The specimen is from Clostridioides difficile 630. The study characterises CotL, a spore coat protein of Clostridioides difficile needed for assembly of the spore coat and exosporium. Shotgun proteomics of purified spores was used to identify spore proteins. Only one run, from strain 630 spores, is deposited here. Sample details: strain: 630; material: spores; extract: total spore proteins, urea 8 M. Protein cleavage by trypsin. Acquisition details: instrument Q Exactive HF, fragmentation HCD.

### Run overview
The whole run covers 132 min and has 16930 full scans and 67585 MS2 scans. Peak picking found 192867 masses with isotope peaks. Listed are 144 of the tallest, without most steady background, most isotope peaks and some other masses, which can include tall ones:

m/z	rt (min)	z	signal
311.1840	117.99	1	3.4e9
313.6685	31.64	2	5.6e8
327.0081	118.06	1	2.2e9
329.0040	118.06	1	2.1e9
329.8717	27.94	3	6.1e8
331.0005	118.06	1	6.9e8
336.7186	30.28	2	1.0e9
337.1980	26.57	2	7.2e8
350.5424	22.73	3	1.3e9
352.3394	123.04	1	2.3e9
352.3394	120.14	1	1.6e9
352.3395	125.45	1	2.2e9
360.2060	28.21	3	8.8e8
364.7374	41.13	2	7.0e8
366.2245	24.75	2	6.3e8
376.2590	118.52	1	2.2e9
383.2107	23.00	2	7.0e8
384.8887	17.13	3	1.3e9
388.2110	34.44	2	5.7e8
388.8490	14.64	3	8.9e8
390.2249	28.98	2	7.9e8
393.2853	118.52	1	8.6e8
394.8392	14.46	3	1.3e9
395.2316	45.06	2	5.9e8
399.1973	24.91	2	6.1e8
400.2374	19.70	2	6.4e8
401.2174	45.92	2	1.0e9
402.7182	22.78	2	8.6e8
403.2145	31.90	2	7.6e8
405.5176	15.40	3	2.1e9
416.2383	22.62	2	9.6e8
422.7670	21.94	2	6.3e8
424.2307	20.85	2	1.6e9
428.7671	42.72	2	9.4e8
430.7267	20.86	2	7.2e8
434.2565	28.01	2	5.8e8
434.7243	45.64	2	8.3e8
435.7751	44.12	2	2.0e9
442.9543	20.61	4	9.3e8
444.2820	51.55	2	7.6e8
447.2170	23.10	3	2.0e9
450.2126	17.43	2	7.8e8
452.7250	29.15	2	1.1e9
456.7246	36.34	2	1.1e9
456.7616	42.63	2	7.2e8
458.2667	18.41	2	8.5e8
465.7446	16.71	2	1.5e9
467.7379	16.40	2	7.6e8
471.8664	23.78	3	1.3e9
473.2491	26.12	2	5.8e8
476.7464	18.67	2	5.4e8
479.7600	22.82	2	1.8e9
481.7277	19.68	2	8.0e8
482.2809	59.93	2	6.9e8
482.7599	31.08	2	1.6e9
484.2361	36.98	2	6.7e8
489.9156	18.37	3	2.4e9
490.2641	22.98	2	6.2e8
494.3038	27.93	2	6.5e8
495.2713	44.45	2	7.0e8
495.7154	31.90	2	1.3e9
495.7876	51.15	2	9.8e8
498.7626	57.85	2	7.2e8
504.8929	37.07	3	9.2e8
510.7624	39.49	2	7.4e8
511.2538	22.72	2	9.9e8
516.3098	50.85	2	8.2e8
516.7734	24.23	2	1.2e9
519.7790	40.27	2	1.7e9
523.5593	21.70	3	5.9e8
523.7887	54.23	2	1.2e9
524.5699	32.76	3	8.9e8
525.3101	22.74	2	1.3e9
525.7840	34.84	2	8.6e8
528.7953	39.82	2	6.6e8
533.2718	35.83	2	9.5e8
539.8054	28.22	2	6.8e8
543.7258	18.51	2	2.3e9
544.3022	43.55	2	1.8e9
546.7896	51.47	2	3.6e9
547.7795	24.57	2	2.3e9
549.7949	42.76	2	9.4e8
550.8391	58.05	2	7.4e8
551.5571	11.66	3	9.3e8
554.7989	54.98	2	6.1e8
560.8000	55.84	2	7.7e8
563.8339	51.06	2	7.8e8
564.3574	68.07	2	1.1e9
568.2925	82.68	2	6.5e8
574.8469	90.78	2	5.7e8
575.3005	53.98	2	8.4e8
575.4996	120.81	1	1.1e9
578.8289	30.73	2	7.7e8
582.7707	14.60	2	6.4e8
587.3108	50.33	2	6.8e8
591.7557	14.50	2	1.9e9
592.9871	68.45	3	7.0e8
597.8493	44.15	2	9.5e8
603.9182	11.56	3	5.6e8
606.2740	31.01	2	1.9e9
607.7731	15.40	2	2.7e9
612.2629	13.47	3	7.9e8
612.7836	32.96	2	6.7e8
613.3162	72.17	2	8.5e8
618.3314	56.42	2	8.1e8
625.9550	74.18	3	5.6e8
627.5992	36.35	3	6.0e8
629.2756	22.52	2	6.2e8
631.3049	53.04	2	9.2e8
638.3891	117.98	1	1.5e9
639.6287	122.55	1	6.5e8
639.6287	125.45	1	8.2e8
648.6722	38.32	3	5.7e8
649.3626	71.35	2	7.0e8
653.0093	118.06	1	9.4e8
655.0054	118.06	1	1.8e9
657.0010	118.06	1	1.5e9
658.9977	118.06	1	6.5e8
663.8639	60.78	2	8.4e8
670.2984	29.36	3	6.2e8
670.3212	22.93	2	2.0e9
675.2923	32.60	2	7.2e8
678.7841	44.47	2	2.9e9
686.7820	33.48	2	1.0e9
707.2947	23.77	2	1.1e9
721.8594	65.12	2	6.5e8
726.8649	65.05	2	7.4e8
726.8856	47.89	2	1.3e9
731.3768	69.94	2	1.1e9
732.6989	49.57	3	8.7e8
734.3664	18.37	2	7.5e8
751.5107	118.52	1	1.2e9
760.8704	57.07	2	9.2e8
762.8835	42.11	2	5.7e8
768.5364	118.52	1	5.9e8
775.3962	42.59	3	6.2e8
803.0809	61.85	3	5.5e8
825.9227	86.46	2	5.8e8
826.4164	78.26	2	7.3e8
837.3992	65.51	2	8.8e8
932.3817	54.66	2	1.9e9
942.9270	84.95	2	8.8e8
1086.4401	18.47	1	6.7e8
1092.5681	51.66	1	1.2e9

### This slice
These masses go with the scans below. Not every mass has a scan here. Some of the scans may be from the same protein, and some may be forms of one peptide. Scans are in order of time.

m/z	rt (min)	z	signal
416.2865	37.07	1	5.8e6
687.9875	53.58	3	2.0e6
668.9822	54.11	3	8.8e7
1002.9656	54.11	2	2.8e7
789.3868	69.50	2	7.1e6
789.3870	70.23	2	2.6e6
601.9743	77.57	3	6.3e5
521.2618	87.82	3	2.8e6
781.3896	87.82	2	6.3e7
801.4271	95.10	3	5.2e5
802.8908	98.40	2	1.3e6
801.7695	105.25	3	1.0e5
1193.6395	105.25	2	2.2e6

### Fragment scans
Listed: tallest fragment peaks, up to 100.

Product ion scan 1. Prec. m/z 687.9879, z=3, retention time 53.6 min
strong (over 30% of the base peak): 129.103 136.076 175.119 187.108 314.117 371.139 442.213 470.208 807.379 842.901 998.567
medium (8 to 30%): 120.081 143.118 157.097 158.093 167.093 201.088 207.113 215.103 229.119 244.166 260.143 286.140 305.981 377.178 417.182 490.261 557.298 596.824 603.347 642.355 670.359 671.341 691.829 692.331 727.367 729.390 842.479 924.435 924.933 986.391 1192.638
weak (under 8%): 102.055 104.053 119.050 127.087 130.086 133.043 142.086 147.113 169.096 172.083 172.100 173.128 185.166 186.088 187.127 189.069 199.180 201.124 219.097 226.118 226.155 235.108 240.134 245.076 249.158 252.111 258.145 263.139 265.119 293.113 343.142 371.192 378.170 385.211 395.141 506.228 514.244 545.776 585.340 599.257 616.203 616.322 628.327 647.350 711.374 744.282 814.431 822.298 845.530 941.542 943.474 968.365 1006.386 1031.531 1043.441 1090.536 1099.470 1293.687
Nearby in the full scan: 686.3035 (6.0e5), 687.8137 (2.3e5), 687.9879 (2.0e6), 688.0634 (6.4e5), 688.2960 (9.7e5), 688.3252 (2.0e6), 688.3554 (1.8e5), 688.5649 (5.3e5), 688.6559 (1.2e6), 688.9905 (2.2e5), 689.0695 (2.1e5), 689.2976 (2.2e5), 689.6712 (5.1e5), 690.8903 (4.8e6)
Explained peaks: 175.119 (y1+), 585.340 (y5+), 642.355 (y6+), 729.390 (y7+), 842.479 (y8+), 941.542 (y9+), 998.567 (y10+), 1192.638 (y11+), 596.824 (y11++), 1293.687 (y12+), 647.350 (y12++), 727.367 (y13++), 807.379 (y14++), 842.901 (y15++), 924.435 (y16++), 215.103 (b2+), 378.170 (b3+), 158.093 (y1-NH3+), 711.374 (y7-H2O+), 187.108 (a2+), 226.118 (int(GPA)), 240.134 (int(LSG-H2O)), 258.145 (int(LSG)), 395.141 (int(YAC(cam))), 102.055 (imm(E)), 133.043 (imm(C(cam))), 136.076 (imm(Y)), 924.933 (y16++ 13C)
First choice: DVYAC(cam)C(cam)TH(cam)GVLSGPAIER
Conf.: 0.90
Protein: Ribose-phosphate pyrophosphokinase (prs, Q181B3)

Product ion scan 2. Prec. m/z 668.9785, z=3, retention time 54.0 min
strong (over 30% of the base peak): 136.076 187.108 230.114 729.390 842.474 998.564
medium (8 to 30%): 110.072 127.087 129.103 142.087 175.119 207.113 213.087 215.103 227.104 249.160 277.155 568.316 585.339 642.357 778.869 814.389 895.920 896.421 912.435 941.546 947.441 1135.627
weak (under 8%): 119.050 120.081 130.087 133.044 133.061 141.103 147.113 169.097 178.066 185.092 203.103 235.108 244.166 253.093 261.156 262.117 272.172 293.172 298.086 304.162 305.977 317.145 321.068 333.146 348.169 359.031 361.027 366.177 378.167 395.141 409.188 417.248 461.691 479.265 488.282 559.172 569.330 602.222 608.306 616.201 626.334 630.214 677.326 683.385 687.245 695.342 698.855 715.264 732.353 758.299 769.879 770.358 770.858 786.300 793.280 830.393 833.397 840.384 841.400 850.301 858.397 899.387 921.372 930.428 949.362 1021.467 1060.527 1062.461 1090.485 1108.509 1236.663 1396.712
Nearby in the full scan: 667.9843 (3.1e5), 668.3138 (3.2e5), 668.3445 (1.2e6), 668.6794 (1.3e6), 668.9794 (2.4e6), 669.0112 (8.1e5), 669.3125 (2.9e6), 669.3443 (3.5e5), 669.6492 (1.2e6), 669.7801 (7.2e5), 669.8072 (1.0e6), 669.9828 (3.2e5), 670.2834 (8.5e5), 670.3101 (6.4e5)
Relative to scan 1, the neutral mass is about 57.03 Da lighter. Recurring here: scan 1's b3+, y1+, y5+, y6+, y7+, y8+, y9+ and y10+. Moved by the same mass, divided by the ion's charge: that scan's y11+ to 1135.627, y11++ to 568.316, y12+ to 1236.663, y13++ to 698.855, y14++ to 778.869.
Explained peaks: 175.119 (y1+), 304.162 (y2+), 417.248 (y3+), 488.282 (y4+), 585.339 (y5+), 293.172 (y5++), 642.357 (y6+), 729.390 (y7+), 842.474 (y8+), 941.546 (y9+), 998.564 (y10+), 1135.627 (y11+), 568.316 (y11++), 1236.663 (y12+), 1396.712 (y13+), 698.855 (y13++), 778.869 (y14++), 814.389 (y15++), 895.920 (y16++), 215.103 (b2+), 378.167 (b3+), 770.358 (y14-NH3++), 187.108 (a2+), 141.103 (int(PA-CO)), 169.097 (int(PA)), 207.113 (int(YA-CO)), 235.108 (int(YA)), 321.068 (int(C(cam)C(cam))), 395.141 (int(YAC(cam))), 559.172 (int(C(cam)C(cam)TH)), 110.072 (imm(H)), 133.044 (imm(C(cam))), 136.076 (imm(Y)), 770.858 (y14-NH3++ 13C), 896.421 (y16++ 13C)
First choice: DVYAC(cam)C(cam)THGVLSGPAIER
Conf.: 0.99
Protein: Ribose-phosphate pyrophosphokinase (prs, Q181B3)

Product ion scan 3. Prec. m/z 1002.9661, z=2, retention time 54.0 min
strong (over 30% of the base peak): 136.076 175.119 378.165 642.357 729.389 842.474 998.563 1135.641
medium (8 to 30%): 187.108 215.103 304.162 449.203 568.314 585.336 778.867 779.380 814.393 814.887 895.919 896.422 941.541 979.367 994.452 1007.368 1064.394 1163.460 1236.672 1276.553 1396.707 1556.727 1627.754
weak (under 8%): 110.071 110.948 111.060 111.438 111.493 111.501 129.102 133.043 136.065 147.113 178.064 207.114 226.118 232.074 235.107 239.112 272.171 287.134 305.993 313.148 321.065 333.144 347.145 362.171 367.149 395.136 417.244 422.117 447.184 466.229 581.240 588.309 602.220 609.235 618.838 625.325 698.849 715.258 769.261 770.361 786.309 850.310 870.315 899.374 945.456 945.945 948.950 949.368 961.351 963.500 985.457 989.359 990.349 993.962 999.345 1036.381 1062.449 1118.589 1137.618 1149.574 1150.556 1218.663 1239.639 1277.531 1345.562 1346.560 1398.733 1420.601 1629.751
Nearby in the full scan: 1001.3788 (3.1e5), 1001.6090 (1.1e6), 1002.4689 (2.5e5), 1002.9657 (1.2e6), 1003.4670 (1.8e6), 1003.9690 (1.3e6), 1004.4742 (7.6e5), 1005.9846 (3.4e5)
The same neutral mass as scan 2, at another charge and at about the same time. Recurring here: that scan's y10+, y11++, y12+, y13+, y13++, y14++, y15++ and y16++.
Explained peaks: 175.119 (y1+), 304.162 (y2+), 417.244 (y3+), 585.336 (y5+), 642.357 (y6+), 729.389 (y7+), 842.474 (y8+), 941.541 (y9+), 998.563 (y10+), 568.314 (y11++), 1236.672 (y12+), 618.838 (y12++), 1396.707 (y13+), 698.849 (y13++), 1556.727 (y14+), 778.867 (y14++), 1627.754 (y15+), 814.393 (y15++), 895.919 (y16++), 945.456 (y17++), 215.103 (b2+), 378.165 (b3+), 449.203 (b4+), 609.235 (b5+), 769.261 (b6+), 870.315 (b7+), 1007.368 (b8+), 1064.394 (b9+), 1163.460 (b10+), 1276.553 (b11+), 1420.601 (b13+), 287.134 (y2-NH3+), 625.325 (y6-NH3+), 1118.589 (y11-NH3+), 1218.663 (y12-H2O+), 770.361 (y14-NH3++), 989.359 (b8-H2O+), 1345.562 (b12-H2O+), 187.108 (a2+), 581.240 (a5+), 993.962 (p-H2O++), 994.452 (p-NH3++), 207.114 (int(YA-CO)), 226.118 (int(GPA)), 232.074 (int(AC(cam))), 235.107 (int(YA)), 239.112 (int(TH)), 395.136 (int(YAC(cam))), 422.117 (int(C(cam)C(cam)T)), 110.071 (imm(H)), 133.043 (imm(C(cam))), 136.076 (imm(Y)), 814.887 (y15++ 13C), 896.422 (y16++ 13C), 1346.560 (b12-H2O+ 13C)
First choice: DVYAC(cam)C(cam)THGVLSGPAIER
Conf.: 0.99
Protein: Ribose-phosphate pyrophosphokinase (prs, Q181B3)

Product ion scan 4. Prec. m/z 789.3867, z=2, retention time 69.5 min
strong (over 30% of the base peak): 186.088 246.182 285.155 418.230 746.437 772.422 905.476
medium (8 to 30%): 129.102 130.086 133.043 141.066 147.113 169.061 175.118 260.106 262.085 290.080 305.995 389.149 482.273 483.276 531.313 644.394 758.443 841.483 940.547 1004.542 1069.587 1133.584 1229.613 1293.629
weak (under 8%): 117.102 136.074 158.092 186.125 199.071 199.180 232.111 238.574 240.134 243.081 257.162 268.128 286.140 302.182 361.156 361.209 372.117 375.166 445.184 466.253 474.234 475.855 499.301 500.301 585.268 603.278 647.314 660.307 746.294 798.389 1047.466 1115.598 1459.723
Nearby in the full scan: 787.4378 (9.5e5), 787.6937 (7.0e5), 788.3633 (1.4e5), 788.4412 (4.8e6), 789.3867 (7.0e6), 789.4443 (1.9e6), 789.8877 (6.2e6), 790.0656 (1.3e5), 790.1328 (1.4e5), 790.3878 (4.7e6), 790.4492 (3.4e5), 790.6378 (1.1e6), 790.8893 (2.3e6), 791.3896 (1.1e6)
Explained peaks: 147.113 (y1+), 246.182 (y2+), 361.209 (y3+), 418.230 (y4+), 531.313 (y5+), 644.394 (y6+), 758.443 (y7+), 905.476 (y8+), 1004.542 (y9+), 1133.584 (y10+), 1293.629 (y11+), 647.314 (y11++), 186.088 (b2+), 285.155 (b3+), 445.184 (b4+), 1047.466 (b9+), 129.102 (y1-H2O+), 130.086 (y1-NH3+), 841.483 (y8-CH4SO+), 940.547 (y9-CH4SO+), 1069.587 (y10-CH4SO+), 1229.613 (y11-CH4SO+), 169.061 (b2-NH3+), 268.128 (b3-NH3+), 158.092 (a2+), 257.162 (a3+), 232.111 (int(VC(cam)-CO)), 260.106 (int(VC(cam))), 262.085 (int(M(ox)N)), 286.140 (int(IGD)), 290.080 (int(C(cam)E)), 361.156 (int(VM(ox)N)), 389.149 (int(VC(cam)E)), 133.043 (imm(C(cam)))
First choice: ANVC(cam)EVM(ox)NLIGDVK
Conf.: 0.99
Protein: Ribose-phosphate pyrophosphokinase (prs, Q181B3)

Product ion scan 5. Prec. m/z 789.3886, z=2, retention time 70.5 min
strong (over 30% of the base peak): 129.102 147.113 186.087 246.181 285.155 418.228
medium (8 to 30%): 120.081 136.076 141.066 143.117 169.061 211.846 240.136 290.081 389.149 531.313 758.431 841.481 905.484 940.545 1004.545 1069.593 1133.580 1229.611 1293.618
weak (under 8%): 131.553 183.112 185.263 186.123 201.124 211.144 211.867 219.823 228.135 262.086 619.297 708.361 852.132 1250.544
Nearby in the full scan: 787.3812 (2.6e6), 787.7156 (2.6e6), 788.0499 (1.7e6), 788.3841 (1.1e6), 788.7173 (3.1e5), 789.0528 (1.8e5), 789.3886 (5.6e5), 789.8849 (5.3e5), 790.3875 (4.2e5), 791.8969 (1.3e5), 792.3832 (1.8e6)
Same precursor as scan 4. Recurring here: that scan's y1+, y2+, y4+, y5+, y8+, y9+, y10+ and y11+.
Explained peaks: 147.113 (y1+), 246.181 (y2+), 418.228 (y4+), 531.313 (y5+), 905.484 (y8+), 1004.545 (y9+), 1133.580 (y10+), 1293.618 (y11+), 186.087 (b2+), 285.155 (b3+), 129.102 (y1-H2O+), 841.481 (y8-CH4SO+), 940.545 (y9-CH4SO+), 1069.593 (y10-CH4SO+), 1229.611 (y11-CH4SO+), 169.061 (b2-NH3+), 228.135 (int(NL)), 262.086 (int(M(ox)N)), 290.081 (int(C(cam)E)), 389.149 (int(VC(cam)E))
First choice: ANVC(cam)EVM(ox)NLIGDVK
Conf.: 0.99
Protein: Ribose-phosphate pyrophosphokinase (prs, Q181B3)

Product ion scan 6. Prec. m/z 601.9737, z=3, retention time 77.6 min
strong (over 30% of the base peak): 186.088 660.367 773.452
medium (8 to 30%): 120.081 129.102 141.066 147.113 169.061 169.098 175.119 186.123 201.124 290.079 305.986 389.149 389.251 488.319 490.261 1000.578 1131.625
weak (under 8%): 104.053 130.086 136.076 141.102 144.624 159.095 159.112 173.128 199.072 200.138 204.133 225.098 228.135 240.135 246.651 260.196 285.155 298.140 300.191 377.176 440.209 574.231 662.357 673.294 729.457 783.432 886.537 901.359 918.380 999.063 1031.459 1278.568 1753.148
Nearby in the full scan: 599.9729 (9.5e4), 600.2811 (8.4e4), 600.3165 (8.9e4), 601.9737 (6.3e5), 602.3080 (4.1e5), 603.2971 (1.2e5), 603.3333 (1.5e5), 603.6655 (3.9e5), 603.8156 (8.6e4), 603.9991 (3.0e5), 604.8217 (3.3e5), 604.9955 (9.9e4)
Relative to scan 5, this peptide measures about 226.14 Da heavier. Recurring here: scan 5's b2+, b3+ and y1+. Shifted by that mass: scan 5's y8+ to 1131.625 (y10+ here).
Explained peaks: 147.113 (y1+), 204.133 (y2+), 389.251 (y3+), 488.319 (y4+), 660.367 (y6+), 773.452 (y7+), 886.537 (y8+), 1000.578 (y9+), 1131.625 (y10+), 186.088 (b2+), 285.155 (b3+), 574.231 (b5+), 673.294 (b6+), 918.380 (b8+), 1031.459 (b9+), 129.102 (y1-H2O+), 130.086 (y1-NH3+), 186.123 (y2-H2O+), 169.061 (b2-NH3+), 901.359 (b8-NH3+), 200.138 (int(NL-CO)), 228.135 (int(NL)), 290.079 (int(C(cam)E)), 389.149 (int(VC(cam)E)), 104.053 (imm(M))
First choice: ANVC(cam)EVMNLIGDVK(cam)GK
Conf.: 0.90
Protein: Ribose-phosphate pyrophosphokinase (prs, Q181B3)

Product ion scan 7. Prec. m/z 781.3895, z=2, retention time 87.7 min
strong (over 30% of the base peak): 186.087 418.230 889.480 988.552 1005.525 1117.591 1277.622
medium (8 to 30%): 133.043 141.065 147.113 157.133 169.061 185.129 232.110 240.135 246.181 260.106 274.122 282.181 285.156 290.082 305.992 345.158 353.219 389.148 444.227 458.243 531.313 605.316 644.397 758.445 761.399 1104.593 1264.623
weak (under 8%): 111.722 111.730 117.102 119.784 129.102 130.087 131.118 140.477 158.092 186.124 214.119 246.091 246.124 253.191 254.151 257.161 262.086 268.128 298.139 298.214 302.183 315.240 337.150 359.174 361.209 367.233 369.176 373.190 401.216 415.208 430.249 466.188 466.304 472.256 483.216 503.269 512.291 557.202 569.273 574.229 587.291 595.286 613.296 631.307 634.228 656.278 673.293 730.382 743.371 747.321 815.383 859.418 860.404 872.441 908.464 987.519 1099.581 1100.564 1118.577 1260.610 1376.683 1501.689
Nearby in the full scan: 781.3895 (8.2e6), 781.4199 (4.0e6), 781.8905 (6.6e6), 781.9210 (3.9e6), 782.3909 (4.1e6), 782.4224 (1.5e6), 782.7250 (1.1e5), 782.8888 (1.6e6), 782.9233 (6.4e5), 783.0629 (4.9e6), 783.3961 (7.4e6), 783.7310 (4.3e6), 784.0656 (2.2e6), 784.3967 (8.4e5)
Compared with scan 4, the neutral mass is about 15.99 Da lighter. The peaks in common include scan 4's b3+, y1+, y2+, y3+, y4+, y5+, y6+ and y7+. Shifted by that mass: scan 4's y8+ to 889.480, y9+ to 988.552, y10+ to 1117.591, y11+ to 1277.622.
Explained peaks: 147.113 (y1+), 246.181 (y2+), 361.209 (y3+), 418.230 (y4+), 531.313 (y5+), 644.397 (y6+), 758.445 (y7+), 889.480 (y8+), 988.552 (y9+), 1117.591 (y10+), 1277.622 (y11+), 1376.683 (y12+), 186.087 (b2+), 285.156 (b3+), 574.229 (b5+), 673.293 (b6+), 129.102 (y1-H2O+), 130.087 (y1-NH3+), 1099.581 (y10-H2O+), 1100.564 (y10-NH3+), 169.061 (b2-NH3+), 268.128 (b3-NH3+), 557.202 (b5-NH3+), 158.092 (a2+), 257.161 (a3+), 186.124 (int(NV-CO)), 214.119 (int(NV)), 232.110 (int(VC(cam)-CO)), 246.091 (int(MN)), 260.106 (int(VC(cam))), 262.086 (int(C(cam)E-CO)), 290.082 (int(C(cam)E)), 345.158 (int(VMN)), 359.174 (int(MNL)), 389.148 (int(VC(cam)E)), 472.256 (int(MNLI)), 133.043 (imm(C(cam)))
First choice: ANVC(cam)EVMNLIGDVK
Conf.: 0.99
Protein: Ribose-phosphate pyrophosphokinase (prs, Q181B3)
Likely co-fragmented peptide: IAIC(cam)VPFGVTEVEK [z=2] - 185.129 (b2+), 298.214 (b3+), 458.243 (b4+), 605.316 (y5+), 761.399 (y7+), 1005.525 (y9+), 1104.593 (y10+), 1264.623 (y11+)

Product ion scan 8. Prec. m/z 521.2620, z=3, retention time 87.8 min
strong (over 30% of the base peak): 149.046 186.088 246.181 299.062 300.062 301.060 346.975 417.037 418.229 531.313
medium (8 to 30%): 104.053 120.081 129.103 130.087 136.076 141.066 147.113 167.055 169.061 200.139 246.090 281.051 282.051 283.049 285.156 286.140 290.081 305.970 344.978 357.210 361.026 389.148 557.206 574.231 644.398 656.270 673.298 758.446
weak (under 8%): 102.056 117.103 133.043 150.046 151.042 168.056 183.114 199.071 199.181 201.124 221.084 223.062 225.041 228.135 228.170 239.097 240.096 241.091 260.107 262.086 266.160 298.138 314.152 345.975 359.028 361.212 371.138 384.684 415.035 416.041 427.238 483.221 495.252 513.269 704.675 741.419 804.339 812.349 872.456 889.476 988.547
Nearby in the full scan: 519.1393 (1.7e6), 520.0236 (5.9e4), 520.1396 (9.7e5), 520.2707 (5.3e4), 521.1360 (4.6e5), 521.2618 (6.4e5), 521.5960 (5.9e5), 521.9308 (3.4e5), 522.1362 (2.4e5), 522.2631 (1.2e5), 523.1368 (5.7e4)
The same neutral mass as scan 7, in a different charge state and at about the same time. Shared peaks include scan 7's y2+, y3+, y4+, y5+, y6+, y7+, y8+ and y9+.
Explained peaks: 147.113 (y1+), 246.181 (y2+), 361.212 (y3+), 418.229 (y4+), 531.313 (y5+), 266.160 (y5++), 644.398 (y6+), 758.446 (y7+), 889.476 (y8+), 988.547 (y9+), 186.088 (b2+), 285.156 (b3+), 574.231 (b5+), 673.298 (b6+), 804.339 (b7+), 129.103 (y1-H2O+), 130.087 (y1-NH3+), 228.170 (y2-H2O+), 741.419 (y7-NH3+), 872.456 (y8-NH3+), 169.061 (b2-NH3+), 557.206 (b5-NH3+), 656.270 (b6-NH3+), 286.140 (int(IGD)), 371.138 (int(VC(cam)E-H2O)), 389.148 (int(VC(cam)E)), 102.056 (imm(E)), 104.053 (imm(M)), 133.043 (imm(C(cam)))
First choice: ANVC(cam)EVMNLIGDVK
Conf.: 0.99
Protein: Ribose-phosphate pyrophosphokinase (prs, Q181B3)

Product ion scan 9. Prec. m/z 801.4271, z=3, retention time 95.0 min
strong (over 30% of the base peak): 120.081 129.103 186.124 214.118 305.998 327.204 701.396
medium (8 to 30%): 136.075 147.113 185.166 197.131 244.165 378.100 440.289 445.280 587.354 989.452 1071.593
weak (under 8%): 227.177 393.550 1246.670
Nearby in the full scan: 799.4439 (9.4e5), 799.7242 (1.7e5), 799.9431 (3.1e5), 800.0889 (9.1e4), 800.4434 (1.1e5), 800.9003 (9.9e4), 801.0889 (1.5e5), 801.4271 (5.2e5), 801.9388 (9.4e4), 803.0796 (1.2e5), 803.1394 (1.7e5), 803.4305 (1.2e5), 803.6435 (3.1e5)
Explained peaks: 147.113 (y1+), 445.280 (y4+), 587.354 (y6+), 701.396 (y7+), 214.118 (b2+), 327.204 (b3+), 440.289 (b4+), 129.103 (y1-H2O+), 186.124 (a2+), 227.177 (int(IL)), 378.100 (int(DDM(ox)))
First choice: NVILLDDM(ox)IDTAGTIVNAANALK isolated at M+1
Conf.: 0.90
Protein: Ribose-phosphate pyrophosphokinase (prs, Q181B3)

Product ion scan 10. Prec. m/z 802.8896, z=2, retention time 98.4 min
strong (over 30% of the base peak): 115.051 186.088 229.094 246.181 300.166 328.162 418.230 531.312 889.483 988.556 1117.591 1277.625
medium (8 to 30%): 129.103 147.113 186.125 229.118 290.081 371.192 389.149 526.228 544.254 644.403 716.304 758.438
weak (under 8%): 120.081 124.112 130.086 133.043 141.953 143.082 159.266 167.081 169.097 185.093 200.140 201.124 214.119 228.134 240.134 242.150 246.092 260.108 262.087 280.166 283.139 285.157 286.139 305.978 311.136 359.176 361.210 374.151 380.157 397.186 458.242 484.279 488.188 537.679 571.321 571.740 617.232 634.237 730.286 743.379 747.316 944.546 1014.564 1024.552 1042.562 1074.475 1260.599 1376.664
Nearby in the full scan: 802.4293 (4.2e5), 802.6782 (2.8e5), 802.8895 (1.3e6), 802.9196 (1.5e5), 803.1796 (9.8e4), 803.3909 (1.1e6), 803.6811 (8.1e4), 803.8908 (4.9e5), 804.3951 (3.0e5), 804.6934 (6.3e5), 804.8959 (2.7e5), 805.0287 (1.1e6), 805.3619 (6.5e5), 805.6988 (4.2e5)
Against scan 7, this peptide measures about 43.00 Da heavier. The peaks in common include that scan's y4+, y5+, y6+, y7+, y8+, y9+, y10+ and y11+. Moved by the same mass: scan 7's b2+ to 229.094, b3+ to 328.162, b5+ to 617.232, b6+ to 716.304.
Explained peaks: 147.113 (y1+), 246.181 (y2+), 361.210 (y3+), 418.230 (y4+), 531.312 (y5+), 644.403 (y6+), 758.438 (y7+), 889.483 (y8+), 988.556 (y9+), 1117.591 (y10+), 1277.625 (y11+), 115.051 (b1+), 229.094 (b2+), 328.162 (b3+), 488.188 (b4+), 617.232 (b5+), 716.304 (b6+), 1074.475 (b9+), 129.103 (y1-H2O+), 130.086 (y1-NH3+), 1260.599 (y11-NH3+), 311.136 (b3-NH3+), 300.166 (a3+), 186.125 (int(NV-CO)), 200.140 (int(NL-CO)), 201.124 (int(EV-CO)), 214.119 (int(NV)), 228.134 (int(NL)), 229.118 (int(EV)), 246.092 (int(MN)), 260.108 (int(VC(cam))), 262.087 (int(C(cam)E-CO)), 286.139 (int(IGD)), 290.081 (int(C(cam)E)), 359.176 (int(MNL)), 374.151 (int(NVC(cam))), 389.149 (int(VC(cam)E)), 458.242 (int(VMNL)), 133.043 (imm(C(cam)))
First choice: (carb)-ANVC(cam)EVMNLIGDVK
Conf.: 0.85
Alternatives: another sequence or form (prob. 0.15)
Protein: Ribose-phosphate pyrophosphokinase (prs, Q181B3)

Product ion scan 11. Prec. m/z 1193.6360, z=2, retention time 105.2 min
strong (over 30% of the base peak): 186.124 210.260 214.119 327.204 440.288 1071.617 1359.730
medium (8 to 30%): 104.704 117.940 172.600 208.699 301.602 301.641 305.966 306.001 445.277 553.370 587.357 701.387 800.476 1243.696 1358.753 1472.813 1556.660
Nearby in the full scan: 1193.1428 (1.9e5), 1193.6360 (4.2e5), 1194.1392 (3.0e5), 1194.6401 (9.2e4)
Explained peaks: 445.277 (y4+), 587.357 (y6+), 701.387 (y7+), 800.476 (y8+), 1071.617 (y11+), 1243.696 (y13+), 1358.753 (y14+), 214.119 (b2+), 327.204 (b3+), 440.288 (b4+), 553.370 (b5+), 186.124 (a2+)
First choice: NVILLDDMIDTAGTIVNAANALK isolated at M+1
Conf.: 0.99
Protein: Ribose-phosphate pyrophosphokinase (prs, Q181B3)

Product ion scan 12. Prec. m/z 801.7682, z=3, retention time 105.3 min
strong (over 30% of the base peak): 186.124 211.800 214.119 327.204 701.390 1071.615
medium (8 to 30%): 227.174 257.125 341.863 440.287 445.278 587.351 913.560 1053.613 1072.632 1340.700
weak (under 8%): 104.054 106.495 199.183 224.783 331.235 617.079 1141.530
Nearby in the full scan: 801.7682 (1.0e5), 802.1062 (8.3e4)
Explained peaks: 331.235 (y3+), 445.278 (y4+), 587.351 (y6+), 701.390 (y7+), 913.560 (y9+), 1071.615 (y11+), 214.119 (b2+), 327.204 (b3+), 440.287 (b4+), 1053.613 (y11-H2O+), 186.124 (a2+), 199.183 (int(IL-CO)), 227.174 (int(IL)), 257.125 (int(NAA)), 104.054 (imm(M))
First choice: NVILLDDM(ox)IDTAGTIVNAANALK isolated at M+2
Conf.: 0.90
Protein: Ribose-phosphate pyrophosphokinase (prs, Q181B3)

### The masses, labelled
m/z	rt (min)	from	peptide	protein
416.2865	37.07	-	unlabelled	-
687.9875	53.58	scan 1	DVYAC(cam)C(cam)TH(cam)GVLSGPAIER	prs
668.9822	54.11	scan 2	DVYAC(cam)C(cam)THGVLSGPAIER	prs
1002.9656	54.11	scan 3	DVYAC(cam)C(cam)THGVLSGPAIER	prs
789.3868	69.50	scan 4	ANVC(cam)EVM(ox)NLIGDVK	prs
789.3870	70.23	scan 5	ANVC(cam)EVM(ox)NLIGDVK	prs
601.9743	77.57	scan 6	ANVC(cam)EVMNLIGDVK(cam)GK	prs
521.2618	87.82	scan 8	ANVC(cam)EVMNLIGDVK	prs
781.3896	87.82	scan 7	ANVC(cam)EVMNLIGDVK	prs
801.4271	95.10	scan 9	NVILLDDM(ox)IDTAGTIVNAANALK isolated at M+1	prs
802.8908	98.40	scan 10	(carb)-ANVC(cam)EVMNLIGDVK	prs
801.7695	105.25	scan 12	NVILLDDM(ox)IDTAGTIVNAANALK isolated at M+2	prs
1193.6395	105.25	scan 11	NVILLDDMIDTAGTIVNAANALK isolated at M+1	prs

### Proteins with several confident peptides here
- Scans 1, 2, 3, 4, 5, 6, 7, 8, 9, 10, 11 and 12: 4 peptides of Ribose-phosphate pyrophosphokinase (prs, Q181B3). These scans cover residues 203-241 and 247-264 of its 316 residues.